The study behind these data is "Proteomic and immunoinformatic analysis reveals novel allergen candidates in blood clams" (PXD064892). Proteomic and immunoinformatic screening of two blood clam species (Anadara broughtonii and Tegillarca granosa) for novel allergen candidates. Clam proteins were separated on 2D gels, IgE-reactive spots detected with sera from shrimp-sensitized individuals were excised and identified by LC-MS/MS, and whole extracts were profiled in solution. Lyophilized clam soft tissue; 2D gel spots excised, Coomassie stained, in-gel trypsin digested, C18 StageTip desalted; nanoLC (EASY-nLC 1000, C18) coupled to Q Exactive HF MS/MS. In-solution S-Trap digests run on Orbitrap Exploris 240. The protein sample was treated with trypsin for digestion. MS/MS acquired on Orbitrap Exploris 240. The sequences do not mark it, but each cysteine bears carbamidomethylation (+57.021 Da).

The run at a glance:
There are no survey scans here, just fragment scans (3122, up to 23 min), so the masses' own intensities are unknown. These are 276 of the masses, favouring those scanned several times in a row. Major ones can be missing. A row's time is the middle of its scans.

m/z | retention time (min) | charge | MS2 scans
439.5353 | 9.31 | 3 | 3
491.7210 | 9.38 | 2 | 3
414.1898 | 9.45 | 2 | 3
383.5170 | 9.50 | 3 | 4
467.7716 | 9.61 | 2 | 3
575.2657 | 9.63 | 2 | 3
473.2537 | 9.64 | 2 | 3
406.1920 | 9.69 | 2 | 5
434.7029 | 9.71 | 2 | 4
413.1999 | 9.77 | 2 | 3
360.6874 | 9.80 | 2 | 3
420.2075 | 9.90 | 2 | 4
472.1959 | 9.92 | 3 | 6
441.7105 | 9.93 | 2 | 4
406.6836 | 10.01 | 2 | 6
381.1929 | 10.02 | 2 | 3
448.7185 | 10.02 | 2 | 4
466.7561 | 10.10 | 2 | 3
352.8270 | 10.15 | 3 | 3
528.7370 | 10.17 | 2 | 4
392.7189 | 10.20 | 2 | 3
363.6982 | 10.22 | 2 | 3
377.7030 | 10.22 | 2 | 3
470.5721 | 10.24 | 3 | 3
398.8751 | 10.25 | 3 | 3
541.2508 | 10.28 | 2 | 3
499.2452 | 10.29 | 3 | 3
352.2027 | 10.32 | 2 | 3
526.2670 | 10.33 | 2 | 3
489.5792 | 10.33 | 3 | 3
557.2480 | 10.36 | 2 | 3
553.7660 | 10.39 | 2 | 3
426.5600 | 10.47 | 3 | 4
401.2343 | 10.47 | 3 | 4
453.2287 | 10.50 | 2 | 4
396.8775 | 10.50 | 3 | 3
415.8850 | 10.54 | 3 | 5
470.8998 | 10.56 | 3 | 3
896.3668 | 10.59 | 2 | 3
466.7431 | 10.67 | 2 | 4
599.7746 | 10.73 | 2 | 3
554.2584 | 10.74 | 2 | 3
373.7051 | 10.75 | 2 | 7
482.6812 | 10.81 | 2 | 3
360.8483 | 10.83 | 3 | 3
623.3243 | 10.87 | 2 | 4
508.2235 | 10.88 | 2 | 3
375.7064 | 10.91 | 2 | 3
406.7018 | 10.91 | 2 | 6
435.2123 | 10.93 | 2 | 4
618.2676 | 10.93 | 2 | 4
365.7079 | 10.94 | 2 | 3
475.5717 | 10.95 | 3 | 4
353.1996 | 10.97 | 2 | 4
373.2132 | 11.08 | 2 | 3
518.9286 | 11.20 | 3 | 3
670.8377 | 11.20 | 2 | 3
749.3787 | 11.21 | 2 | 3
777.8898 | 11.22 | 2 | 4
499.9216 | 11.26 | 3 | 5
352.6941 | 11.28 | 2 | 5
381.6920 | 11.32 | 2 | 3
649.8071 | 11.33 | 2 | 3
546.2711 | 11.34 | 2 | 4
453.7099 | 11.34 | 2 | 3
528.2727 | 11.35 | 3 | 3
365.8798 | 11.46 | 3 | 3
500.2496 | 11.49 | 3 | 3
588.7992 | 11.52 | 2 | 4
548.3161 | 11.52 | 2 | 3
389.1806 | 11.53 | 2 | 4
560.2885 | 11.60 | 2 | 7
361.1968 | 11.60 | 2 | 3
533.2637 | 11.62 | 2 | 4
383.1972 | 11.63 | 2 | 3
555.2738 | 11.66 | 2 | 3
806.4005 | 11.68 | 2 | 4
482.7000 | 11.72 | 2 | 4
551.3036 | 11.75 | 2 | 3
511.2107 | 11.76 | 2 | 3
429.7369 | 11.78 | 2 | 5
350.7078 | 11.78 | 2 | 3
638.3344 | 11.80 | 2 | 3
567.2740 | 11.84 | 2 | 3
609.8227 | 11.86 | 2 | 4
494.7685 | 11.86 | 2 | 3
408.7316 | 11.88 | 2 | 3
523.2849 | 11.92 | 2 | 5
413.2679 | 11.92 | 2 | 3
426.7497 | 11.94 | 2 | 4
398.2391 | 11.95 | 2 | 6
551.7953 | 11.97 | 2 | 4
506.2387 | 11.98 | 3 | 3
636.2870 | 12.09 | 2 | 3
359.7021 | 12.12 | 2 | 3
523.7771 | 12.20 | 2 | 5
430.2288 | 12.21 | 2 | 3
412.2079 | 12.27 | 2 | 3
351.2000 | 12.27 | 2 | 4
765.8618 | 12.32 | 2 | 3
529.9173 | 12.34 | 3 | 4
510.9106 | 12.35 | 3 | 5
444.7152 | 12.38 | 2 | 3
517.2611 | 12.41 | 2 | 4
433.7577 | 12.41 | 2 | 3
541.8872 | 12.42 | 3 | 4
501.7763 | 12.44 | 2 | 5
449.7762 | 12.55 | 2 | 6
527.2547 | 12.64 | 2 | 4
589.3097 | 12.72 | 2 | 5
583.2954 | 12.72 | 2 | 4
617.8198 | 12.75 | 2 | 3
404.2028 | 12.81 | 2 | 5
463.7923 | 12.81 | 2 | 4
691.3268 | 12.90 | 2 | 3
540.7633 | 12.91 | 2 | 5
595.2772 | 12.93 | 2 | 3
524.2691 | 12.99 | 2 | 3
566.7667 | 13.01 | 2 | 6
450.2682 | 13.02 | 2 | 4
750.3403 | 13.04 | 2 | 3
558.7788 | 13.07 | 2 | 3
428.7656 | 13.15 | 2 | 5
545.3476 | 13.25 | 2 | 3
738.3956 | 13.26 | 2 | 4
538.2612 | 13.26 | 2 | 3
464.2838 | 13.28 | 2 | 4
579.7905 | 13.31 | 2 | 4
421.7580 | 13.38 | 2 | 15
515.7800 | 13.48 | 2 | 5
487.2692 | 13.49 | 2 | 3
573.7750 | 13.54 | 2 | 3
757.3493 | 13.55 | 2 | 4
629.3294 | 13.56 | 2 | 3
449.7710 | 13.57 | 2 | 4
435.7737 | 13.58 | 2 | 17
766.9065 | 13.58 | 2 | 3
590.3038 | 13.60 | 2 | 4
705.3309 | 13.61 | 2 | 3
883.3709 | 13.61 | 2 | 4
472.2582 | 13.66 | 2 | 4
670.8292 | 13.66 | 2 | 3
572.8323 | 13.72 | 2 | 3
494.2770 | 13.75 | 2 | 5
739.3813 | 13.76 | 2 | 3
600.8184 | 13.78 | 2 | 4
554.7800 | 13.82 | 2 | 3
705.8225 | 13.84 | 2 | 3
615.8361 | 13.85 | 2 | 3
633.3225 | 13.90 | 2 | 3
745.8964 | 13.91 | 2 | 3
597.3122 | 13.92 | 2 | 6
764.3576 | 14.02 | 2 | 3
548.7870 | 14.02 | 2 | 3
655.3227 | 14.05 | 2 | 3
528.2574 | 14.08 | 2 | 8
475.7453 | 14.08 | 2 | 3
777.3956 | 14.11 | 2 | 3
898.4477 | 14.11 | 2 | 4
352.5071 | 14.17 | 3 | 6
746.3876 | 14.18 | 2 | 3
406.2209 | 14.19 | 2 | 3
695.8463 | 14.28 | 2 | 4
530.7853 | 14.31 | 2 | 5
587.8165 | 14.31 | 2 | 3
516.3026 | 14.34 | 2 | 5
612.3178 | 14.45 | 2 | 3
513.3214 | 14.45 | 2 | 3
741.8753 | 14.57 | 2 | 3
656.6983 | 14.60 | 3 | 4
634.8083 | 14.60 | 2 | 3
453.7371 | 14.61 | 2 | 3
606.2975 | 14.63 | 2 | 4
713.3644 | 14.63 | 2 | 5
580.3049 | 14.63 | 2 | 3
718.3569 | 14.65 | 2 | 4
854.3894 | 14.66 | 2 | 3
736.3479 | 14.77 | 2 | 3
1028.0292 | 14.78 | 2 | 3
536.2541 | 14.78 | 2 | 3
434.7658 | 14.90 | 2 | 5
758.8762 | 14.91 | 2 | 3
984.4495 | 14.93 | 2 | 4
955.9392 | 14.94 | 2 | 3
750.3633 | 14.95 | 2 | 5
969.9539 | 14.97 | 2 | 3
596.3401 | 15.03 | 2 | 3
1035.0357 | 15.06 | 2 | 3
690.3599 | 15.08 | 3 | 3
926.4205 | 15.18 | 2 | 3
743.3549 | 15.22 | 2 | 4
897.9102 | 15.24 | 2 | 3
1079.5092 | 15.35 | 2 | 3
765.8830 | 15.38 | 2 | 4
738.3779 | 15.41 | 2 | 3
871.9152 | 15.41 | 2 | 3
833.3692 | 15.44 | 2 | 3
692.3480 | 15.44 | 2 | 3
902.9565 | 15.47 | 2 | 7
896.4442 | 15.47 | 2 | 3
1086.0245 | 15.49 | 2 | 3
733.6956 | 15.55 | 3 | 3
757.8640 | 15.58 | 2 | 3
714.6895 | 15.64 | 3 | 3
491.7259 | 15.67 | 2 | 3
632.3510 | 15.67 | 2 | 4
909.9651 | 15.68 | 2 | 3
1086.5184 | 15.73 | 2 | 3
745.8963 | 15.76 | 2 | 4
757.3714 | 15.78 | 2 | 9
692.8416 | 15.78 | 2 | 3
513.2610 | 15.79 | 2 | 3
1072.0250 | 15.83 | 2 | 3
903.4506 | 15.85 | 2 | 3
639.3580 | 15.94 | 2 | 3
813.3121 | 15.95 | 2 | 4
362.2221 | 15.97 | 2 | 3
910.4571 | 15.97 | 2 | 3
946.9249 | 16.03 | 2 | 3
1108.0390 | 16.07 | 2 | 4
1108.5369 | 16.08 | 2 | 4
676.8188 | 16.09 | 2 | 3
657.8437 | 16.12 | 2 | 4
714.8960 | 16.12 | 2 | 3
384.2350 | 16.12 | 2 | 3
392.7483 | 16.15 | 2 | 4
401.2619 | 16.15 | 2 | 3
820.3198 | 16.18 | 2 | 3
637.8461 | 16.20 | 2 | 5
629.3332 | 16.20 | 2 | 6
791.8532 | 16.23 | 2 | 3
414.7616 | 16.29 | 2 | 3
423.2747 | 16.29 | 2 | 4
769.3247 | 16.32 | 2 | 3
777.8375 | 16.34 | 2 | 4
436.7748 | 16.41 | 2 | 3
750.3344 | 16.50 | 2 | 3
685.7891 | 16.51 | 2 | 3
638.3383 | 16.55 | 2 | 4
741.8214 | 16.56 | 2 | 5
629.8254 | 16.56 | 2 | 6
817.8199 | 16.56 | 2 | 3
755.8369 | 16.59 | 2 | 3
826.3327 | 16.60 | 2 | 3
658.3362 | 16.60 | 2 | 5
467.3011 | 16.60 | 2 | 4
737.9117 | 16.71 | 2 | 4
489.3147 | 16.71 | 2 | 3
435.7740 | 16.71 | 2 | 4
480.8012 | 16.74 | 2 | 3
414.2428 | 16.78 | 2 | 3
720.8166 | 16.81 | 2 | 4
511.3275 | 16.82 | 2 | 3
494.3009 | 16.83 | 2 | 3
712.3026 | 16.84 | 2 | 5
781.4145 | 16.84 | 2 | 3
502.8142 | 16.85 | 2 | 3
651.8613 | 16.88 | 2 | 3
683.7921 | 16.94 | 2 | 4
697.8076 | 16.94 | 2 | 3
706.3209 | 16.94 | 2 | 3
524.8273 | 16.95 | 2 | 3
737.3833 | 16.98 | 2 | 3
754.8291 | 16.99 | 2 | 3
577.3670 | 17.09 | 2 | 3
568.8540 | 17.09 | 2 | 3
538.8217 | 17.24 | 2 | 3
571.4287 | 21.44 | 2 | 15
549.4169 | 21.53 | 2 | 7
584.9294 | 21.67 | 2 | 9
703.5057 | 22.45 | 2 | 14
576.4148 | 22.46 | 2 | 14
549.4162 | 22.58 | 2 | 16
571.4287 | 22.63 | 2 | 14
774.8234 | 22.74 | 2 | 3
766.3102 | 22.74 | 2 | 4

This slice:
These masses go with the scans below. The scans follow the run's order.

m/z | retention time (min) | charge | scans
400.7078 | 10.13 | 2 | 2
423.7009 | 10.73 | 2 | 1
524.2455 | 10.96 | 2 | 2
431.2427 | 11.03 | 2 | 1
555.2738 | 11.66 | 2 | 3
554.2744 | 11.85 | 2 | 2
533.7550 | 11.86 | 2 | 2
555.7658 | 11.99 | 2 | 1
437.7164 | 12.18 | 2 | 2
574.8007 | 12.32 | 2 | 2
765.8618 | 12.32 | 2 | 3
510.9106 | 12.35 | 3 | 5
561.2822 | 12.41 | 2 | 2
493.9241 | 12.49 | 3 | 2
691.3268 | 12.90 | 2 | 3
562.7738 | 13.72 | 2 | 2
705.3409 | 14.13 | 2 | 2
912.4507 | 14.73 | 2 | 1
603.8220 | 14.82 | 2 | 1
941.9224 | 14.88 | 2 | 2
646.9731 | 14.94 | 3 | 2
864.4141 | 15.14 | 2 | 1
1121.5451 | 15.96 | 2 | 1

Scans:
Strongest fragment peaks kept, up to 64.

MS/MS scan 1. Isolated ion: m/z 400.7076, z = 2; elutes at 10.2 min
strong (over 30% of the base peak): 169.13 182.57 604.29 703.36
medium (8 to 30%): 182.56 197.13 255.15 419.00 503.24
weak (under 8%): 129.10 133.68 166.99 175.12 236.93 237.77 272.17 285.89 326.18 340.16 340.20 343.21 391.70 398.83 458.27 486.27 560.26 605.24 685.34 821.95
Assignment: PLSCPAR
Match confidence: 60%
Runners-up: VPTCPAR 10%; PVTCPAR 5%; something unlisted 25%
Assigned peaks, taking the likeliest candidate: 175.12 -> y1, 343.21 -> y3, 503.24 -> y4, 703.36 -> y6, 326.18 -> y3-NH3, 685.34 -> y6-H2O, 391.70 -> parent-H2O 2+

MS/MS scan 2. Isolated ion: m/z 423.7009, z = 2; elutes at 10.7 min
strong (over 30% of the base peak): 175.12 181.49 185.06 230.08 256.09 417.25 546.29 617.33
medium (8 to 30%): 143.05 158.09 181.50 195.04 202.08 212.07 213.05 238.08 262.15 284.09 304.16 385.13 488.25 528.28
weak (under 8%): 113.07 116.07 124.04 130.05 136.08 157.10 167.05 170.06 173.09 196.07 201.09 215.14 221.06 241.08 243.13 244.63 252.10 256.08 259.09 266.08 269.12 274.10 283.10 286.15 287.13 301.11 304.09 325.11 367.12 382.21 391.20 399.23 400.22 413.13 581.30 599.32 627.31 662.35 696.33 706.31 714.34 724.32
Assignment: DNAELER
Match confidence: 99%
Assigned peaks: 175.12 -> y1, 304.16 -> y2, 417.25 -> y3, 546.29 -> y4, 617.33 -> y5, 230.08 -> b2, 301.11 -> b3, 158.09 -> y1-NH3, 286.15 -> y2-H2O, 287.13 -> y2-NH3, 399.23 -> y3-H2O, 400.22 -> y3-NH3, 528.28 -> y4-H2O, 599.32 -> y5-H2O, 714.34 -> y6-NH3, 212.07 -> b2-H2O, 213.05 -> b2-NH3, 283.10 -> b3-H2O, 284.09 -> b3-NH3, 413.13 -> b4-NH3, 202.08 -> a2, 173.09 -> int AE-CO, 201.09 -> int AE, 215.14 -> int EL-CO, 243.13 -> int EL

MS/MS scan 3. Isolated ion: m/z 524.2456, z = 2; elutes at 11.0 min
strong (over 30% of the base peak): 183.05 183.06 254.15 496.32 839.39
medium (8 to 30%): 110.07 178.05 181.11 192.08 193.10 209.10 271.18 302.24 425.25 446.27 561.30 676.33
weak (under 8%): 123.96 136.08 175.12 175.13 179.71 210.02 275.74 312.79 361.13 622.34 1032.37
Assignment: AHYDDIASR
Match confidence: 99%
Assigned peaks: 175.12 -> y1, 446.27 -> y4, 561.30 -> y5, 676.33 -> y6, 839.39 -> y7, 209.10 -> b2, 181.11 -> a2, 110.07 -> imm H, 136.08 -> imm Y

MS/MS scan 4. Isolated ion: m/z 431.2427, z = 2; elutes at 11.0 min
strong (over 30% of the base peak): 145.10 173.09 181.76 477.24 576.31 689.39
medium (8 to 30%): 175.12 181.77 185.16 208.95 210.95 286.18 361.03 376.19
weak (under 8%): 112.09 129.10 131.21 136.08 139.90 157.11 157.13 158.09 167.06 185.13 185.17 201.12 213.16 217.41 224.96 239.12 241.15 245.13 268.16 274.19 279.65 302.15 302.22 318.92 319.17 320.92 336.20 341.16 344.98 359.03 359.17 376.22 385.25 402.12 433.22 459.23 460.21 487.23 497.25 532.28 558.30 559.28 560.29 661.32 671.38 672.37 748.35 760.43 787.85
Assignment: TALVTGSGR
Match confidence: 99%
Assigned peaks: 175.12 -> y1, 319.17 -> y3, 376.19 -> y4, 477.24 -> y5, 239.12 -> y5 2+, 576.31 -> y6, 689.39 -> y7, 760.43 -> y8, 173.09 -> b2, 286.18 -> b3, 385.25 -> b4, 157.11 -> y1-H2O, 158.09 -> y1-NH3, 302.15 -> y3-NH3, 359.17 -> y4-NH3, 459.23 -> y5-H2O, 460.21 -> y5-NH3, 558.30 -> y6-H2O, 559.28 -> y6-NH3, 279.65 -> y6-H2O 2+, 671.38 -> y7-H2O, 672.37 -> y7-NH3, 336.20 -> y7-H2O 2+, 268.16 -> b3-H2O, 145.10 -> a2, 157.13 -> int AL-CO, 185.13 -> int AL, 185.16 -> int LV-CO, 201.12 -> int VT, 213.16 -> int LV, 112.09 -> imm R-NH3

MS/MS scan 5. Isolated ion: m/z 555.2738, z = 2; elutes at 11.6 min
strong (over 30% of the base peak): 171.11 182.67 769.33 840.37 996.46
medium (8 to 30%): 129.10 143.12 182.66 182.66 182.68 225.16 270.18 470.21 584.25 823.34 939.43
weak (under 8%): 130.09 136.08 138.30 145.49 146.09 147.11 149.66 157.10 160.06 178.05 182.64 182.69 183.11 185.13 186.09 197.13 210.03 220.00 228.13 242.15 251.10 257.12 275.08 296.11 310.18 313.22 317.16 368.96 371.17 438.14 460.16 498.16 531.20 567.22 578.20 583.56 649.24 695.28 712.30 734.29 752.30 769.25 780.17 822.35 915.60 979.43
Assignment: IGVAGQNCYK
Match confidence: 99%
Assigned peaks: 147.11 -> y1, 310.18 -> y2, 470.21 -> y3, 584.25 -> y4, 712.30 -> y5, 769.33 -> y6, 840.37 -> y7, 939.43 -> y8, 996.46 -> y9, 171.11 -> b2, 270.18 -> b3, 129.10 -> y1-H2O, 130.09 -> y1-NH3, 567.22 -> y4-NH3, 695.28 -> y5-NH3, 752.30 -> y6-NH3, 823.34 -> y7-NH3, 979.43 -> y9-NH3, 143.12 -> a2, 157.10 -> int GV, 186.09 -> int GQ, 228.13 -> int GVA, 257.12 -> int AGQ, 275.08 -> int NC, 371.17 -> int AGQN, 438.14 -> int NCY, 460.16 -> int GQNC, 136.08 -> imm Y

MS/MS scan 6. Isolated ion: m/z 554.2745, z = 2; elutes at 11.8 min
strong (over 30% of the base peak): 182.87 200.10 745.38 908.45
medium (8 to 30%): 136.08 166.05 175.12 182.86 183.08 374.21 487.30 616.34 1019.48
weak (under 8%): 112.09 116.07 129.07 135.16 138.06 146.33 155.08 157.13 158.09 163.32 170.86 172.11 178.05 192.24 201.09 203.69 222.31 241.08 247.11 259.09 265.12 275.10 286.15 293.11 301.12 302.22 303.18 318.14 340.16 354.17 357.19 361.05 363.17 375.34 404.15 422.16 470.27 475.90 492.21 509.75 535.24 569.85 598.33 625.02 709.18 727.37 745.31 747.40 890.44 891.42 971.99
Assignment: AQYEEIAQR
Match confidence: 99%
Assigned peaks: 175.12 -> y1, 303.18 -> y2, 374.21 -> y3, 487.30 -> y4, 616.34 -> y5, 745.38 -> y6, 908.45 -> y7, 200.10 -> b2, 363.17 -> b3, 492.21 -> b4, 158.09 -> y1-NH3, 286.15 -> y2-NH3, 357.19 -> y3-NH3, 470.27 -> y4-NH3, 598.33 -> y5-H2O, 727.37 -> y6-H2O, 890.44 -> y7-H2O, 891.42 -> y7-NH3, 1019.48 -> y8-NH3, 509.75 -> y8-H2O 2+, 183.08 -> b2-NH3, 172.11 -> a2, 241.08 -> int EE-H2O, 259.09 -> int EE, 265.12 -> int YE-CO, 275.10 -> int YE-H2O, 293.11 -> int YE, 404.15 -> int YEE-H2O, 422.16 -> int YEE, 535.24 -> int YEEI, 112.09 -> imm R-NH3, 136.08 -> imm Y

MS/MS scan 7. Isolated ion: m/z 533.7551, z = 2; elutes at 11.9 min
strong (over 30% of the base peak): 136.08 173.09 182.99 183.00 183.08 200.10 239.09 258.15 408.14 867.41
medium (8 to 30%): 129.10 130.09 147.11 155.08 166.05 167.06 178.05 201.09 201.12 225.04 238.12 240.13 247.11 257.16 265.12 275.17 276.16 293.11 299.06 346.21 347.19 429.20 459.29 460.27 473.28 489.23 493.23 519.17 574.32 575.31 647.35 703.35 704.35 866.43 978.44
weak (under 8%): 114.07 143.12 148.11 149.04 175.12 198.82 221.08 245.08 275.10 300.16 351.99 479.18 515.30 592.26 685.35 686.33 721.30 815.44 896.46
Assignment: AEYEDLAQK
Match confidence: 99%
Assigned peaks: 147.11 -> y1, 275.17 -> y2, 346.21 -> y3, 459.29 -> y4, 574.32 -> y5, 866.43 -> y7, 201.09 -> b2, 721.30 -> b6, 129.10 -> y1-H2O, 130.09 -> y1-NH3, 257.16 -> y2-H2O, 258.15 -> y2-NH3, 685.35 -> y6-H2O, 686.33 -> y6-NH3, 978.44 -> y8-NH3, 489.23 -> y8-H2O 2+, 183.08 -> b2-H2O, 173.09 -> a2, 300.16 -> int DLA, 408.14 -> int YED, 429.20 -> int EDLA, 136.08 -> imm Y

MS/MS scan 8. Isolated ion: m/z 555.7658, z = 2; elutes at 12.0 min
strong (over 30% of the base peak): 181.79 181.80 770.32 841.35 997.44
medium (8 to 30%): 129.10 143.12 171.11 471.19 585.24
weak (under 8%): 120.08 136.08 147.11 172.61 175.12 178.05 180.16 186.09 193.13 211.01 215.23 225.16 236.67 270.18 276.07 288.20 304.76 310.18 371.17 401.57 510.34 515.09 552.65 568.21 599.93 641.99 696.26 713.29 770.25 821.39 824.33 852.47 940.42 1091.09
Compared with scan 5, the neutral mass is about 0.98 Da heavier. The peaks in common include that scan's b2, b3, y1 and y2. Moved by the same mass: that scan's y4 to 585.24, y5 to 713.29, y6 to 770.32, y7 to 841.35, y8 to 940.42.
Assignment: IGVAGQN(deam)CYK
Match confidence: 90%
Assigned peaks: 147.11 -> y1, 310.18 -> y2, 585.24 -> y4, 713.29 -> y5, 770.32 -> y6, 841.35 -> y7, 940.42 -> y8, 997.44 -> y9, 171.11 -> b2, 270.18 -> b3, 129.10 -> y1-H2O, 568.21 -> y4-NH3, 696.26 -> y5-NH3, 824.33 -> y7-NH3, 143.12 -> a2, 186.09 -> int GQ, 276.07 -> int N(deam)C, 136.08 -> imm Y

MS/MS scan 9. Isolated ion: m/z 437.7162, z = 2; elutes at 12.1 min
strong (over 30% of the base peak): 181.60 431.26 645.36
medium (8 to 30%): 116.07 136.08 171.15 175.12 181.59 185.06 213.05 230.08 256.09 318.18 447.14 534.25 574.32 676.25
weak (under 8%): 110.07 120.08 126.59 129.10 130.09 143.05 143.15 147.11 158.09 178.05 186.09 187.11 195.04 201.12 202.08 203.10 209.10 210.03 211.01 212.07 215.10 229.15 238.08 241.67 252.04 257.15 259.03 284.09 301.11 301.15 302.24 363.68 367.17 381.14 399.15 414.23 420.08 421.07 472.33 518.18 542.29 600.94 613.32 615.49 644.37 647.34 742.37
Relative to scan 2, this peptide measures about 28.03 Da heavier. Shared peaks include scan 2's b2, b3 and y1. Moved by the same mass: that scan's y4 to 574.32, y5 to 645.36.
Assignment: DNAE(me)LE(me)R
Match confidence: 90%
Assigned peaks: 175.12 -> y1, 318.18 -> y2, 431.26 -> y3, 574.32 -> y4, 645.36 -> y5, 230.08 -> b2, 301.11 -> b3, 158.09 -> y1-NH3, 301.15 -> y2-NH3, 414.23 -> y3-NH3, 742.37 -> y6-NH3, 212.07 -> b2-H2O, 213.05 -> b2-NH3, 284.09 -> b3-NH3, 202.08 -> a2

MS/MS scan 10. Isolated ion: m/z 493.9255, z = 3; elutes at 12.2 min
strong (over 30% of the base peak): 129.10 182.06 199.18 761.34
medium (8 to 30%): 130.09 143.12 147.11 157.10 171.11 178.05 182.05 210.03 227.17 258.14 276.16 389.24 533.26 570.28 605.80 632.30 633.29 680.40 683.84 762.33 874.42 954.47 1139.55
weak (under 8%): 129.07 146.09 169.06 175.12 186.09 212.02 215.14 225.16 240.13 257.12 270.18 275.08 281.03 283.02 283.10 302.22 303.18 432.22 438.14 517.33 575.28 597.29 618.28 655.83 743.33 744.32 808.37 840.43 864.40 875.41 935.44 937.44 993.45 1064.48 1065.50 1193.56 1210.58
Assignment: none found

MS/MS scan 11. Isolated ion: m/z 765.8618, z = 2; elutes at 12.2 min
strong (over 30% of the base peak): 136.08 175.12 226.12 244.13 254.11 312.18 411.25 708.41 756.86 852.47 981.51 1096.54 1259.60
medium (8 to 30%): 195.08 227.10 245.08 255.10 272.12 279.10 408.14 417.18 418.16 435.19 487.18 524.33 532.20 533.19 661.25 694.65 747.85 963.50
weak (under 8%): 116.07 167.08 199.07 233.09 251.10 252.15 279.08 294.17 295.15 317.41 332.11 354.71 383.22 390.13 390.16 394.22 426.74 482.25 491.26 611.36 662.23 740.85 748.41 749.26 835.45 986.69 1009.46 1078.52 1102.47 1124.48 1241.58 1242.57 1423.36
Assignment: QEYEESGPSIVHR
Match confidence: 99%
Assigned peaks: 175.12 -> y1, 312.18 -> y2, 411.25 -> y3, 524.33 -> y4, 611.36 -> y5, 708.41 -> y6, 354.71 -> y6 2+, 383.22 -> y7 2+, 852.47 -> y8, 426.74 -> y8 2+, 981.51 -> y9, 491.26 -> y9 2+, 294.17 -> y2-H2O, 295.15 -> y2-NH3, 394.22 -> y3-NH3, 748.41 -> y7-NH3, 835.45 -> y8-NH3, 963.50 -> y9-H2O, 482.25 -> y9-H2O 2+, 532.20 -> b4-H2O, 533.19 -> b4-NH3, 661.25 -> b5-H2O, 662.23 -> b5-NH3, 749.26 -> b6-NH3, 1102.47 -> b10-H2O, 756.86 -> parent-H2O 2+, 136.08 -> imm Y

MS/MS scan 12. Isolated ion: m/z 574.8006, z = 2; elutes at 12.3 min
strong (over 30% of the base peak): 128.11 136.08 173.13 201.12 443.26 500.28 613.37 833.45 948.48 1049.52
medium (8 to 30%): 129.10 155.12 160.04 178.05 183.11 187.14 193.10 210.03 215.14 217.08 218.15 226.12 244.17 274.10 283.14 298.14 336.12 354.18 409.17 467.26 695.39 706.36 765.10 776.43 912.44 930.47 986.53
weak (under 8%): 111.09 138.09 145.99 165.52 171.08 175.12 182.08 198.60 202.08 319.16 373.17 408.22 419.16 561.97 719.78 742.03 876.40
Assignment: VTDGYLGPQAK
Match confidence: 99%
Assigned peaks: 218.15 -> y2, 443.26 -> y4, 500.28 -> y5, 613.37 -> y6, 776.43 -> y7, 833.45 -> y8, 948.48 -> y9, 1049.52 -> y10, 201.12 -> b2, 373.17 -> b4, 129.10 -> y1-H2O, 930.47 -> y9-H2O, 183.11 -> b2-H2O, 298.14 -> b3-H2O, 173.13 -> a2, 217.08 -> int TD, 226.12 -> int PQ, 274.10 -> int TDG, 283.14 -> int GPQ, 336.12 -> int DGY, 354.18 -> int GPQA, 136.08 -> imm Y

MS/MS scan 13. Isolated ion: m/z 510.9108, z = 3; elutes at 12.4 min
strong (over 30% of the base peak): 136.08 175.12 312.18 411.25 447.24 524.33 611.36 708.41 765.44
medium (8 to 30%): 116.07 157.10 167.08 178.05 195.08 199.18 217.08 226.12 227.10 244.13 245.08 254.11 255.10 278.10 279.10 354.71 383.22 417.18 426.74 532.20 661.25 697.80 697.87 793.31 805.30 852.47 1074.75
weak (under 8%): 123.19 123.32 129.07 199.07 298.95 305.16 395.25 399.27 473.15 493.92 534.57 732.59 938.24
Assignment: QEYDETGPSIVHR
Match confidence: 70%
Runners-up: QEYEESGPSIVHR 20%
The fragments do not clearly separate these candidates.
Assigned peaks, taking the likeliest candidate: 175.12 -> y1, 312.18 -> y2, 411.25 -> y3, 524.33 -> y4, 611.36 -> y5, 708.41 -> y6, 354.71 -> y6 2+, 765.44 -> y7, 383.22 -> y7 2+, 805.30 -> b7-H2O, 217.08 -> int DE-CO, 245.08 -> int DE, 279.10 -> int YD, 136.08 -> imm Y

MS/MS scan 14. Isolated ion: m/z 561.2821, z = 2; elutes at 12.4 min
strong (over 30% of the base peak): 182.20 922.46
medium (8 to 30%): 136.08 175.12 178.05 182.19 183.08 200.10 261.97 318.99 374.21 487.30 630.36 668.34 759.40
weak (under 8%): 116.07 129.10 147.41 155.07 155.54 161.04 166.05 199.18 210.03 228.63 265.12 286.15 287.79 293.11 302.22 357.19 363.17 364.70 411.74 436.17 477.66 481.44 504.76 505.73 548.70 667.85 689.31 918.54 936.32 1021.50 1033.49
Against scan 6, the neutral mass is about 14.02 Da heavier. Shared peaks include scan 6's b2, b3, y1, y3 and y4. Moved by the same mass: scan 6's y5 to 630.36, y6 to 759.40, y7 to 922.46.
Assignment: AQYEE(me)IAQR
Match confidence: 90%
Assigned peaks: 175.12 -> y1, 374.21 -> y3, 487.30 -> y4, 630.36 -> y5, 759.40 -> y6, 922.46 -> y7, 200.10 -> b2, 363.17 -> b3, 286.15 -> y2-NH3, 357.19 -> y3-NH3, 1033.49 -> y8-NH3, 183.08 -> b2-NH3, 265.12 -> int YE-CO, 293.11 -> int YE, 436.17 -> int YEE(me), 136.08 -> imm Y

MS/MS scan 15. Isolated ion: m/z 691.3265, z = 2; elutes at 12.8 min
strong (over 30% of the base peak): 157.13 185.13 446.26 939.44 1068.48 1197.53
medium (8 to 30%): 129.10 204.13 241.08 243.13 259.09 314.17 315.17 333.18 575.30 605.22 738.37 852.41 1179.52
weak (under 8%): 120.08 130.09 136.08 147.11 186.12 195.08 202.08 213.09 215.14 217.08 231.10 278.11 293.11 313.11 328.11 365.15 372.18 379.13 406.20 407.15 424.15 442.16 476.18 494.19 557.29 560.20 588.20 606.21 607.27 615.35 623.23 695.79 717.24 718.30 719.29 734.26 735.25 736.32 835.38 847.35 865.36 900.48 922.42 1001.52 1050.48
Assignment: ALEESNYELEGK
Match confidence: 99%
Assigned peaks: 147.11 -> y1, 204.13 -> y2, 333.18 -> y3, 446.26 -> y4, 575.30 -> y5, 738.37 -> y6, 852.41 -> y7, 939.44 -> y8, 1068.48 -> y9, 1197.53 -> y10, 185.13 -> b2, 314.17 -> b3, 129.10 -> y1-H2O, 130.09 -> y1-NH3, 186.12 -> y2-H2O, 315.17 -> y3-H2O, 557.29 -> y5-H2O, 835.38 -> y7-NH3, 922.42 -> y8-NH3, 1050.48 -> y9-H2O, 1179.52 -> y10-H2O, 157.13 -> a2, 202.08 -> int SN, 215.14 -> int LE-CO, 217.08 -> int ES, 231.10 -> int EE-CO, 241.08 -> int EE-H2O, 243.13 -> int LE, 259.09 -> int EE, 278.11 -> int NY, 293.11 -> int YE, 365.15 -> int SNY, 372.18 -> int LEE, 406.20 -> int YEL, 407.15 -> int NYE, 494.19 -> int ESNY, 136.08 -> imm Y

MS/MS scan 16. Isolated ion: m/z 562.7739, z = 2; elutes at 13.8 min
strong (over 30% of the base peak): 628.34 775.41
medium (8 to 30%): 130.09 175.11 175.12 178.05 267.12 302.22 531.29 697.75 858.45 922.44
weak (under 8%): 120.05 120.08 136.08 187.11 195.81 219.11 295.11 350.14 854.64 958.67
Assignment: TTM(ox)FPGIADR
Match confidence: 99%
Assigned peaks: 175.12 -> y1, 531.29 -> y5, 628.34 -> y6, 775.41 -> y7, 922.44 -> y8, 350.14 -> b3, 858.45 -> y8-CH4SO, 175.11 -> a2, 267.12 -> int M(ox)F-CO, 295.11 -> int M(ox)F, 120.08 -> imm F

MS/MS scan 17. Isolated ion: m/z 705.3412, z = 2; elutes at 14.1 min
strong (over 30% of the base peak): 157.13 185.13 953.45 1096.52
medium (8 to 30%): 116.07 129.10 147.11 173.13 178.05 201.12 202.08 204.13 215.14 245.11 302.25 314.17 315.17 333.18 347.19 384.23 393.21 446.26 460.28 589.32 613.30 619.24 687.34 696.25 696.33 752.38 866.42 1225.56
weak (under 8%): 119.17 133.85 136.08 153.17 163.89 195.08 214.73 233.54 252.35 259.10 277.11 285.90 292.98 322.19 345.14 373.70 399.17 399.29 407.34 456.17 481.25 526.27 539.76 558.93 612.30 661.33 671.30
Compared with scan 15, this peptide measures about 28.03 Da heavier. Recurring here: scan 15's b2, b3, y1, y2, y3 and y4. Moved by the same mass: that scan's y9 to 1096.52, y10 to 1225.56.
Assignment: ALEE(me)SNYE(me)LEGK
Match confidence: 75%
Runners-up: ALEE(me)SNYELE(me)GK 15%
Positional isomers that this scan does not fully resolve.
Assigned peaks, taking the likeliest candidate: 147.11 -> y1, 204.13 -> y2, 333.18 -> y3, 446.26 -> y4, 589.32 -> y5, 752.38 -> y6, 866.42 -> y7, 953.45 -> y8, 1096.52 -> y9, 1225.56 -> y10, 185.13 -> b2, 314.17 -> b3, 129.10 -> y1-H2O, 315.17 -> y3-H2O, 539.76 -> y9-H2O 2+, 157.13 -> a2, 202.08 -> int SN, 345.14 -> int E(me)SN, 136.08 -> imm Y

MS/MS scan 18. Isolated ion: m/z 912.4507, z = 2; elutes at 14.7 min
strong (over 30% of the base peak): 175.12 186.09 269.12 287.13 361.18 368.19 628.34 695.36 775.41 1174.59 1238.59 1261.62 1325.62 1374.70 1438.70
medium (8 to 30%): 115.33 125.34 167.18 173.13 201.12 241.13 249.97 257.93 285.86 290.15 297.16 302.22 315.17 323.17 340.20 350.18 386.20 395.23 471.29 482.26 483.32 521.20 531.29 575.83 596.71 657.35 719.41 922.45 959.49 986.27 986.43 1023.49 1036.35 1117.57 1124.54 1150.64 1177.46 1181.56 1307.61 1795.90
Against scan 16, this peptide measures about 699.35 Da heavier. The peaks in common include scan 16's y1, y5, y6, y7 and y8.
Assignment: ANTVLSGGTTM(ox)FPGIADR
Match confidence: 99%
Assigned peaks: 175.12 -> y1, 290.15 -> y2, 361.18 -> y3, 531.29 -> y5, 628.34 -> y6, 775.41 -> y7, 922.45 -> y8, 1023.49 -> y9, 1124.54 -> y10, 1181.56 -> y11, 1238.59 -> y12, 1325.62 -> y13, 1438.70 -> y14, 186.09 -> b2, 287.13 -> b3, 386.20 -> b4, 959.49 -> y9-CH4SO, 1117.57 -> y11-CH4SO, 1174.59 -> y12-CH4SO, 1261.62 -> y13-CH4SO, 1307.61 -> y13-H2O, 1374.70 -> y14-CH4SO, 269.12 -> b3-H2O, 368.19 -> b4-H2O, 482.26 -> b5-NH3, 173.13 -> int TV-CO, 201.12 -> int TV, 297.16 -> int NTV-H2O, 315.17 -> int NTV

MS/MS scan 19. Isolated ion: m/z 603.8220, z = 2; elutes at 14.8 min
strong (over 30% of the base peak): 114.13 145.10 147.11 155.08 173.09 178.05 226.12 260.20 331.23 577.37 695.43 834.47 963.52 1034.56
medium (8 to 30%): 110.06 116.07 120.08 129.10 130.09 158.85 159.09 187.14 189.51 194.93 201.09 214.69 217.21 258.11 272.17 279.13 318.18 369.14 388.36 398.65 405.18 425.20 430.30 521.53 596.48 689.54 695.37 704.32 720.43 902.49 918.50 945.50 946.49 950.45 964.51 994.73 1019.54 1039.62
Assignment: ATAENEFLALK
Match confidence: 50%
Runners-up: TAAENE(me)FVALK 40%
The fragments do not clearly separate these candidates.
Assigned peaks, taking the likeliest candidate: 147.11 -> y1, 260.20 -> y2, 331.23 -> y3, 720.43 -> y6, 834.47 -> y7, 1034.56 -> y9, 173.09 -> b2, 129.10 -> y1-H2O, 130.09 -> y1-NH3, 945.50 -> y8-H2O, 946.49 -> y8-NH3, 155.08 -> b2-H2O, 226.12 -> b3-H2O, 145.10 -> a2, 201.09 -> int AE, 120.08 -> imm F

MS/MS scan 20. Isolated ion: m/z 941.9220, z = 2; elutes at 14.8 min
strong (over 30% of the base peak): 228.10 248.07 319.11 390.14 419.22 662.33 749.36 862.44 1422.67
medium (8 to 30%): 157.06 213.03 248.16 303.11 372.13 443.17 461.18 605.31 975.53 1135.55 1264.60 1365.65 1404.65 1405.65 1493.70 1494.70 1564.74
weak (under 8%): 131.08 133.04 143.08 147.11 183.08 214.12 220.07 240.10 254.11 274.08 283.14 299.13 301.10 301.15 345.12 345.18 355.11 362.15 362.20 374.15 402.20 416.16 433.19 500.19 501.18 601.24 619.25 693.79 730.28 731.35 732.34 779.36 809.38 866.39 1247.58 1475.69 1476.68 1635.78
Assignment: SCAAAGTECLISGWGNTK
Match confidence: 99%
Assigned peaks: 147.11 -> y1, 248.16 -> y2, 362.20 -> y3, 419.22 -> y4, 605.31 -> y5, 662.33 -> y6, 749.36 -> y7, 862.44 -> y8, 975.53 -> y9, 1135.55 -> y10, 1264.60 -> y11, 1365.65 -> y12, 1422.67 -> y13, 1493.70 -> y14, 1564.74 -> y15, 1635.78 -> y16, 248.07 -> b2, 319.11 -> b3, 390.14 -> b4, 461.18 -> b5, 619.25 -> b7, 345.18 -> y3-NH3, 402.20 -> y4-NH3, 731.35 -> y7-H2O, 732.34 -> y7-NH3, 1404.65 -> y13-H2O, 1405.65 -> y13-NH3, 1475.69 -> y14-H2O, 1476.68 -> y14-NH3, 301.10 -> b3-H2O, 372.13 -> b4-H2O, 443.17 -> b5-H2O, 500.19 -> b6-H2O, 601.24 -> b7-H2O, 730.28 -> b8-H2O, 220.07 -> a2, 362.15 -> a4, 433.19 -> a5, 143.08 -> int AA, 214.12 -> int AAA, 301.15 -> int AAGT, 303.11 -> int CAA, 374.15 -> int CAAA, 133.04 -> imm C(cam), 1494.70 -> y14 isotope

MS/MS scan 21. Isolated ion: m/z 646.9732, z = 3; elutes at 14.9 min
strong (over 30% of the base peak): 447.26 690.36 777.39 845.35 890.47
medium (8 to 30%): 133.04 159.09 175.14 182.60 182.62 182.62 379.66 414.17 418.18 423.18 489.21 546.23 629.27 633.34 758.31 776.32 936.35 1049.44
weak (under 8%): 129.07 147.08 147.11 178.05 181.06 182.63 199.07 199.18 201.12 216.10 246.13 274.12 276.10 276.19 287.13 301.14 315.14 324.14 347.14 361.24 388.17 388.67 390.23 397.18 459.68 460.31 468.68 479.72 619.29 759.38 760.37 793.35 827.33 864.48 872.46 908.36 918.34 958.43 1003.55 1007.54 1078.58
Assignment: (me2)-SCAAAGTECLISGWGNTK(me2)
Match confidence: 90%
Assigned peaks: 175.14 -> y1, 276.19 -> y2, 390.23 -> y3, 447.26 -> y4, 633.34 -> y5, 690.36 -> y6, 777.39 -> y7, 890.47 -> y8, 1003.55 -> y9, 276.10 -> b2, 347.14 -> b3, 418.18 -> b4, 489.21 -> b5, 546.23 -> b6, 776.32 -> b8, 936.35 -> b9, 1049.44 -> b10, 759.38 -> y7-H2O, 872.46 -> y8-H2O, 629.27 -> b7-H2O, 758.31 -> b8-H2O, 918.34 -> b9-H2O, 908.36 -> a9, 129.07 -> int AG, 201.12 -> int IS, 216.10 -> int NT, 246.13 -> int CL-CO, 274.12 -> int CL, 133.04 -> imm C(cam), 159.09 -> imm W

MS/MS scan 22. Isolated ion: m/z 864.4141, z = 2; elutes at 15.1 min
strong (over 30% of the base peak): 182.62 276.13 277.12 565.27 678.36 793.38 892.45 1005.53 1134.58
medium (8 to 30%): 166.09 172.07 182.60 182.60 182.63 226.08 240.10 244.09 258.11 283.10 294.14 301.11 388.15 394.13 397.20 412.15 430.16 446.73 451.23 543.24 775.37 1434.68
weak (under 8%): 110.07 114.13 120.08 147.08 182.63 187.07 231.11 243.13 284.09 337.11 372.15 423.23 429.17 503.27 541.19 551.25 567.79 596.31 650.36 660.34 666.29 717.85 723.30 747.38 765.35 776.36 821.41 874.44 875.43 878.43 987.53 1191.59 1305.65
Assignment: LGEHNIEVLEGNEQF
Match confidence: 99%
Assigned peaks: 166.09 -> y1, 294.14 -> y2, 723.30 -> y6, 551.25 -> b5, 793.38 -> b7, 397.20 -> b7 2+, 892.45 -> b8, 446.73 -> b8 2+, 1005.53 -> b9, 503.27 -> b9 2+, 1134.58 -> b10, 567.79 -> b10 2+, 1191.59 -> b11, 596.31 -> b11 2+, 1305.65 -> b12, 1434.68 -> b13, 717.85 -> b13 2+, 276.13 -> y2-H2O, 277.12 -> y2-NH3, 775.37 -> b7-H2O, 776.36 -> b7-NH3, 874.44 -> b8-H2O, 875.43 -> b8-NH3, 987.53 -> b9-H2O, 172.07 -> int GN, 187.07 -> int GE, 226.08 -> int NE-H2O, 240.10 -> int EQ-H2O, 243.13 -> int IE, 244.09 -> int NE, 258.11 -> int EQ, 283.10 -> int EGN-H2O, 301.11 -> int EGN, 372.15 -> int NEQ, 429.17 -> int GNEQ, 430.16 -> int EGNE, 110.07 -> imm H, 120.08 -> imm F

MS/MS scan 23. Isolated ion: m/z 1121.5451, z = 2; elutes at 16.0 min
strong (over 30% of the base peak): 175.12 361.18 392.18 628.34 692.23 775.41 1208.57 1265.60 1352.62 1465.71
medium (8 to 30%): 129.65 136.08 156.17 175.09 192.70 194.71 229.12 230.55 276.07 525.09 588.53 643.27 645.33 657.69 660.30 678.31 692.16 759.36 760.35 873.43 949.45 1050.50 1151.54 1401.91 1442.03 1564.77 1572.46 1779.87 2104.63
Assignment: none found

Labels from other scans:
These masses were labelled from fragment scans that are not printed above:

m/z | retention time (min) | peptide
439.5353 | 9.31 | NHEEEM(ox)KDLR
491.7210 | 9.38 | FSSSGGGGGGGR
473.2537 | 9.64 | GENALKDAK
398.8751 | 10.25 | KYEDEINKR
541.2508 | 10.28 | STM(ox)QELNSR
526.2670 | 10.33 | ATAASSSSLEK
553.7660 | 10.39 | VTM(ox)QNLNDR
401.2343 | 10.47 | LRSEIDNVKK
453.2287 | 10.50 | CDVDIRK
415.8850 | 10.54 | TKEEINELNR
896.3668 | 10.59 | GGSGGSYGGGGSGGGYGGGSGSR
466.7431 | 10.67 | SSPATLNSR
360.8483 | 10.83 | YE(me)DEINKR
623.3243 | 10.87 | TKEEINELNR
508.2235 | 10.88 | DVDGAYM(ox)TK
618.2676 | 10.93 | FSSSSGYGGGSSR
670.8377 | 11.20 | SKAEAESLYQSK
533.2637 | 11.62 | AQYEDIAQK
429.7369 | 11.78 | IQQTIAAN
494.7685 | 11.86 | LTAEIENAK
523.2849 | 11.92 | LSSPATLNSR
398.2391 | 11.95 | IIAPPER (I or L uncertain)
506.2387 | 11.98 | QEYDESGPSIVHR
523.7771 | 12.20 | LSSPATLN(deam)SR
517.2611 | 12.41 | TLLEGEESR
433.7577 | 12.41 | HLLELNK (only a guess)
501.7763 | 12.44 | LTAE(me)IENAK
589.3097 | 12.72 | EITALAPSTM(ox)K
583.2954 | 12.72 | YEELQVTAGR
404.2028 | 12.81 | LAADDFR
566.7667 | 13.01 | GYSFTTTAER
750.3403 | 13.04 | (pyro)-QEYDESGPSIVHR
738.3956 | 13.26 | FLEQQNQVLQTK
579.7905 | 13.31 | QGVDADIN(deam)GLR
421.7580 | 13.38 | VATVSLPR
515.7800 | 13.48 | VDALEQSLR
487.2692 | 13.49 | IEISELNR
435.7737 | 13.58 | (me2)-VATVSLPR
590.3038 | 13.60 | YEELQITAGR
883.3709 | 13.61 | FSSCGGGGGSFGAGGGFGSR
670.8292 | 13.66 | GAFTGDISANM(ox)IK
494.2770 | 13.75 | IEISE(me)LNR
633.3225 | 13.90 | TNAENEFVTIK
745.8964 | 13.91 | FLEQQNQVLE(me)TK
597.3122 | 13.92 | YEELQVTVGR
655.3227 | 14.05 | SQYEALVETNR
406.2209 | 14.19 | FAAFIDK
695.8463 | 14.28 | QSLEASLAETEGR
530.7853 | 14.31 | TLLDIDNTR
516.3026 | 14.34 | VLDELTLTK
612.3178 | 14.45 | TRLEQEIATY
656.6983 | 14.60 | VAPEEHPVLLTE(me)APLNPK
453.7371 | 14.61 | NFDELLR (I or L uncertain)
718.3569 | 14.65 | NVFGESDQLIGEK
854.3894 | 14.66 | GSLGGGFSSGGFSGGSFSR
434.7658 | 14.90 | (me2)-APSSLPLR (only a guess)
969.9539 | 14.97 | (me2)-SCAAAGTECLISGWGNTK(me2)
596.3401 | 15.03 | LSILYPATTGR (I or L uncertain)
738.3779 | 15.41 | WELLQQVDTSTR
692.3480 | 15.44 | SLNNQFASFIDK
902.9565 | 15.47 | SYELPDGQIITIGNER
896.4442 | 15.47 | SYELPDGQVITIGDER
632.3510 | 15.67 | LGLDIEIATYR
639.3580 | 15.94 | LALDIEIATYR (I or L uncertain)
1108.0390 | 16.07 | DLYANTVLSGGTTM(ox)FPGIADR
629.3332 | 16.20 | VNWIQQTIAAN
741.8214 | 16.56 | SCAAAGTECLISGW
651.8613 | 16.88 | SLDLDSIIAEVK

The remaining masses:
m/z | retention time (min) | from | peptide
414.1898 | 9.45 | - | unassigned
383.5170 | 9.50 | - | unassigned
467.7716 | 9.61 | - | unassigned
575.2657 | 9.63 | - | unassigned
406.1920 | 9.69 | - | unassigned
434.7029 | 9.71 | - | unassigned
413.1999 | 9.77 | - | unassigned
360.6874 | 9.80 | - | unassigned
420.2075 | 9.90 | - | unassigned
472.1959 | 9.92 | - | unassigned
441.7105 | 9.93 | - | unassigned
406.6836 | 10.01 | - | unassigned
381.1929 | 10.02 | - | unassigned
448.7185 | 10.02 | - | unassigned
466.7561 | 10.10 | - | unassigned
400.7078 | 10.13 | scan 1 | PLSCPAR (uncertain)
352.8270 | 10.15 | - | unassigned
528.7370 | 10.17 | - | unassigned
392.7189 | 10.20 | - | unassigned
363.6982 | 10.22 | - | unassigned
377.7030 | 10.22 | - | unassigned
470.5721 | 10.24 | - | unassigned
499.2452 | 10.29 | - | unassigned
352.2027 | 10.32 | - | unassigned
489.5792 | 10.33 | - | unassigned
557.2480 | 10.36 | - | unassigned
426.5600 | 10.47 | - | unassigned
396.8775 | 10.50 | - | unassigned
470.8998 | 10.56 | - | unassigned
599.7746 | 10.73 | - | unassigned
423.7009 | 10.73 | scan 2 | DNAELER
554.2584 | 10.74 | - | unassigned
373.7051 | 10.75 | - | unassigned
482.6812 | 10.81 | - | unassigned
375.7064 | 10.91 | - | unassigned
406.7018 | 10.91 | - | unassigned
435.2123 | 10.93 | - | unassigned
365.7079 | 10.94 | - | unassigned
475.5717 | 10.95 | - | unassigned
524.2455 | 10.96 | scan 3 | AHYDDIASR
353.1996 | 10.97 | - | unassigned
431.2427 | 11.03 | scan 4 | TALVTGSGR
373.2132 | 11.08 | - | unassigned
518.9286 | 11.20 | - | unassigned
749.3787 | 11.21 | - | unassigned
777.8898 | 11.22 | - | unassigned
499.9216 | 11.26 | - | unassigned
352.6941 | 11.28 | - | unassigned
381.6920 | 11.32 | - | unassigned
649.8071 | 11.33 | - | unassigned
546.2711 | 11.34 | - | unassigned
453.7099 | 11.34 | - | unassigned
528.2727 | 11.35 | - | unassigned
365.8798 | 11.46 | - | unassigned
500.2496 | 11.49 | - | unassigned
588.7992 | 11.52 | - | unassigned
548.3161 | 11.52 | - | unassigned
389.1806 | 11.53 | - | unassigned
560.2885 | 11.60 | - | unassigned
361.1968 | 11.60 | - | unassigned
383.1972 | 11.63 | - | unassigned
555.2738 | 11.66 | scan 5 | IGVAGQNCYK
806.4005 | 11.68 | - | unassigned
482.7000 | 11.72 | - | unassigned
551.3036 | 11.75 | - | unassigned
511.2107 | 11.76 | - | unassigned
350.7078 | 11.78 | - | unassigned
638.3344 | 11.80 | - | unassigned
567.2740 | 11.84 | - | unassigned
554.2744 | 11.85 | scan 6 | AQYEEIAQR
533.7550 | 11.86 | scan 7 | AEYEDLAQK
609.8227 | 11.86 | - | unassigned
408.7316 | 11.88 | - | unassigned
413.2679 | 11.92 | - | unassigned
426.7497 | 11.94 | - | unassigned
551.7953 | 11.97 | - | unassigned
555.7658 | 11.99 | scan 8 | IGVAGQN(deam)CYK
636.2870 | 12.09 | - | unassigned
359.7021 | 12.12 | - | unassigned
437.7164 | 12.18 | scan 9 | DNAE(me)LE(me)R
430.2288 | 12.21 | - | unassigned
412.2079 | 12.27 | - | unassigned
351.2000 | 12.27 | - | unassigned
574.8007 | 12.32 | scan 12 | VTDGYLGPQAK
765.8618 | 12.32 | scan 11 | QEYEESGPSIVHR
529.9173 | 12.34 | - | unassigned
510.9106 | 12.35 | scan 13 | QEYDETGPSIVHR (uncertain)
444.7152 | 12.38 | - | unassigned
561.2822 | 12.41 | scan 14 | AQYEE(me)IAQR
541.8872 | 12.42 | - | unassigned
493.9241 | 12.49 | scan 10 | unassigned
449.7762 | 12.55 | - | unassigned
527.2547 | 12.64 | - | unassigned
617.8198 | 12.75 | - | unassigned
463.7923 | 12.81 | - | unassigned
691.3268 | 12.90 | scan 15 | ALEESNYELEGK
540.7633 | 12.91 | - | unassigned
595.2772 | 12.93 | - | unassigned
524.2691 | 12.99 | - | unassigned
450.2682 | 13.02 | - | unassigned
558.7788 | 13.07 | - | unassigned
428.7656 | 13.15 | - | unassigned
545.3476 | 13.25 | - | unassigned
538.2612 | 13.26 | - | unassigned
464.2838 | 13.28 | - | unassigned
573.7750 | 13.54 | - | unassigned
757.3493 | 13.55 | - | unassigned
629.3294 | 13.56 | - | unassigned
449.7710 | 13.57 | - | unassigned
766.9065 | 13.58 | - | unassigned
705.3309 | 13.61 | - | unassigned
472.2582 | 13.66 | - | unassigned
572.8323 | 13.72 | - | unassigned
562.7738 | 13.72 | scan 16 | TTM(ox)FPGIADR
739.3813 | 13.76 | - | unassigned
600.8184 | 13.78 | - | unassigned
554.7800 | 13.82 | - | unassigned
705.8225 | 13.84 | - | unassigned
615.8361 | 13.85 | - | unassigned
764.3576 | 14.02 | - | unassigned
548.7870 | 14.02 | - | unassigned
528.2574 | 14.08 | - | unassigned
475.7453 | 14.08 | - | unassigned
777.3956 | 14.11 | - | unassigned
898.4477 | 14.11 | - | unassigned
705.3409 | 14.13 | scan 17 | ALEE(me)SNYE(me)LEGK (site uncertain)
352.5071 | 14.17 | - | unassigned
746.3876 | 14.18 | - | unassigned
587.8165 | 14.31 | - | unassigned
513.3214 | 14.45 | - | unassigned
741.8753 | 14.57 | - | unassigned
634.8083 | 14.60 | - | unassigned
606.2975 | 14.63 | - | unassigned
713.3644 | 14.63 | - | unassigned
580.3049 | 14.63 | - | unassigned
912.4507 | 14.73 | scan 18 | ANTVLSGGTTM(ox)FPGIADR
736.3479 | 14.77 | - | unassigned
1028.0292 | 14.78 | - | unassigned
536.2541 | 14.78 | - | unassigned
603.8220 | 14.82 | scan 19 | ATAENEFLALK (uncertain)
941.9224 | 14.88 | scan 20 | SCAAAGTECLISGWGNTK
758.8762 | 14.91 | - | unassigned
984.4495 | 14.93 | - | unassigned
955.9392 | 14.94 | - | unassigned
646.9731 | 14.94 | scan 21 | (me2)-SCAAAGTECLISGWGNTK(me2)
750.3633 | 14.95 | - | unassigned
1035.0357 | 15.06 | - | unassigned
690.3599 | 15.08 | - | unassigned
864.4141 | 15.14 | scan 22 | LGEHNIEVLEGNEQF
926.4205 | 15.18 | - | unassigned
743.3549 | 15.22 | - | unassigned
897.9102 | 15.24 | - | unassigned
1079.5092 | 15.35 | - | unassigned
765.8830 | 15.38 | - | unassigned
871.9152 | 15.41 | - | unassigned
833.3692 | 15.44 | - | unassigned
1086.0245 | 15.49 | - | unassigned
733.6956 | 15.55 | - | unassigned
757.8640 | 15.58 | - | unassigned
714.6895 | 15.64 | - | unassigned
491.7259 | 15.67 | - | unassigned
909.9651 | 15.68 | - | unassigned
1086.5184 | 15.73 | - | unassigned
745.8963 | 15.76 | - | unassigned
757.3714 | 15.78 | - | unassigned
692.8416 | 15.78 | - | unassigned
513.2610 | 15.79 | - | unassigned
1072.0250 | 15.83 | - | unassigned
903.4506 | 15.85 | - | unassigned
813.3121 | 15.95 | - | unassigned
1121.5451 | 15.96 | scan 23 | unassigned
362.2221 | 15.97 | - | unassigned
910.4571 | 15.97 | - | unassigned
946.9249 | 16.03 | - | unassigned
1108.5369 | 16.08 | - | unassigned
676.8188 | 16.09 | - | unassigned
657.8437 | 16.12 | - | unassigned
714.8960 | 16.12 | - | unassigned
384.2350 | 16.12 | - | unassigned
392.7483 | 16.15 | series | likely a PEG-type polymer or detergent, in a series 44.026 Da apart in neutral mass
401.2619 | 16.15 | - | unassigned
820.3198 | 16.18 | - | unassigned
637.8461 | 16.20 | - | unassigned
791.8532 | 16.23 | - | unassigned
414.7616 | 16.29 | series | likely a PEG-type polymer or detergent, in a series 44.026 Da apart in neutral mass
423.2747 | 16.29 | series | likely a PEG-type polymer or detergent, in a series 44.026 Da apart in neutral mass
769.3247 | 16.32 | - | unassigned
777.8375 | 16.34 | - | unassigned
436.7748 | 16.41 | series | likely a PEG-type polymer or detergent, in a series 44.026 Da apart in neutral mass
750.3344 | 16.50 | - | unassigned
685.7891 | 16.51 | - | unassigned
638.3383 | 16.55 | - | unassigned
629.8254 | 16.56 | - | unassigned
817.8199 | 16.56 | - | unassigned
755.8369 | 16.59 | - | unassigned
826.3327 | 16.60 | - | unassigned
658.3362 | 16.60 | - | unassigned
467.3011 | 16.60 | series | likely a PEG-type polymer or detergent, in a series 44.026 Da apart in neutral mass
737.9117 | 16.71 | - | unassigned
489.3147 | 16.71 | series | likely a PEG-type polymer or detergent, in a series 44.026 Da apart in neutral mass
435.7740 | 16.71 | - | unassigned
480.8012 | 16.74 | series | likely a PEG-type polymer or detergent, in a series 44.026 Da apart in neutral mass
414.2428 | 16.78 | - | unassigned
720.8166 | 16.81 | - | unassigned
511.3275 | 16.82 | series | likely a PEG-type polymer or detergent, in a series 44.026 Da apart in neutral mass
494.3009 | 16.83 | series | likely a PEG-type polymer or detergent, in a series 44.026 Da apart in neutral mass
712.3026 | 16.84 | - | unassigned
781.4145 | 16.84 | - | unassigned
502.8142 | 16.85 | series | likely a PEG-type polymer or detergent, in a series 44.026 Da apart in neutral mass
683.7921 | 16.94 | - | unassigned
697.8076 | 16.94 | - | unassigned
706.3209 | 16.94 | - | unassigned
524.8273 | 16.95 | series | likely a PEG-type polymer or detergent, in a series 44.026 Da apart in neutral mass
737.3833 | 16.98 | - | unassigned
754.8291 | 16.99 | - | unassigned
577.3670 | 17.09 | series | likely a PEG-type polymer or detergent, in a series 44.026 Da apart in neutral mass
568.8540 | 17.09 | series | likely a PEG-type polymer or detergent, in a series 44.026 Da apart in neutral mass
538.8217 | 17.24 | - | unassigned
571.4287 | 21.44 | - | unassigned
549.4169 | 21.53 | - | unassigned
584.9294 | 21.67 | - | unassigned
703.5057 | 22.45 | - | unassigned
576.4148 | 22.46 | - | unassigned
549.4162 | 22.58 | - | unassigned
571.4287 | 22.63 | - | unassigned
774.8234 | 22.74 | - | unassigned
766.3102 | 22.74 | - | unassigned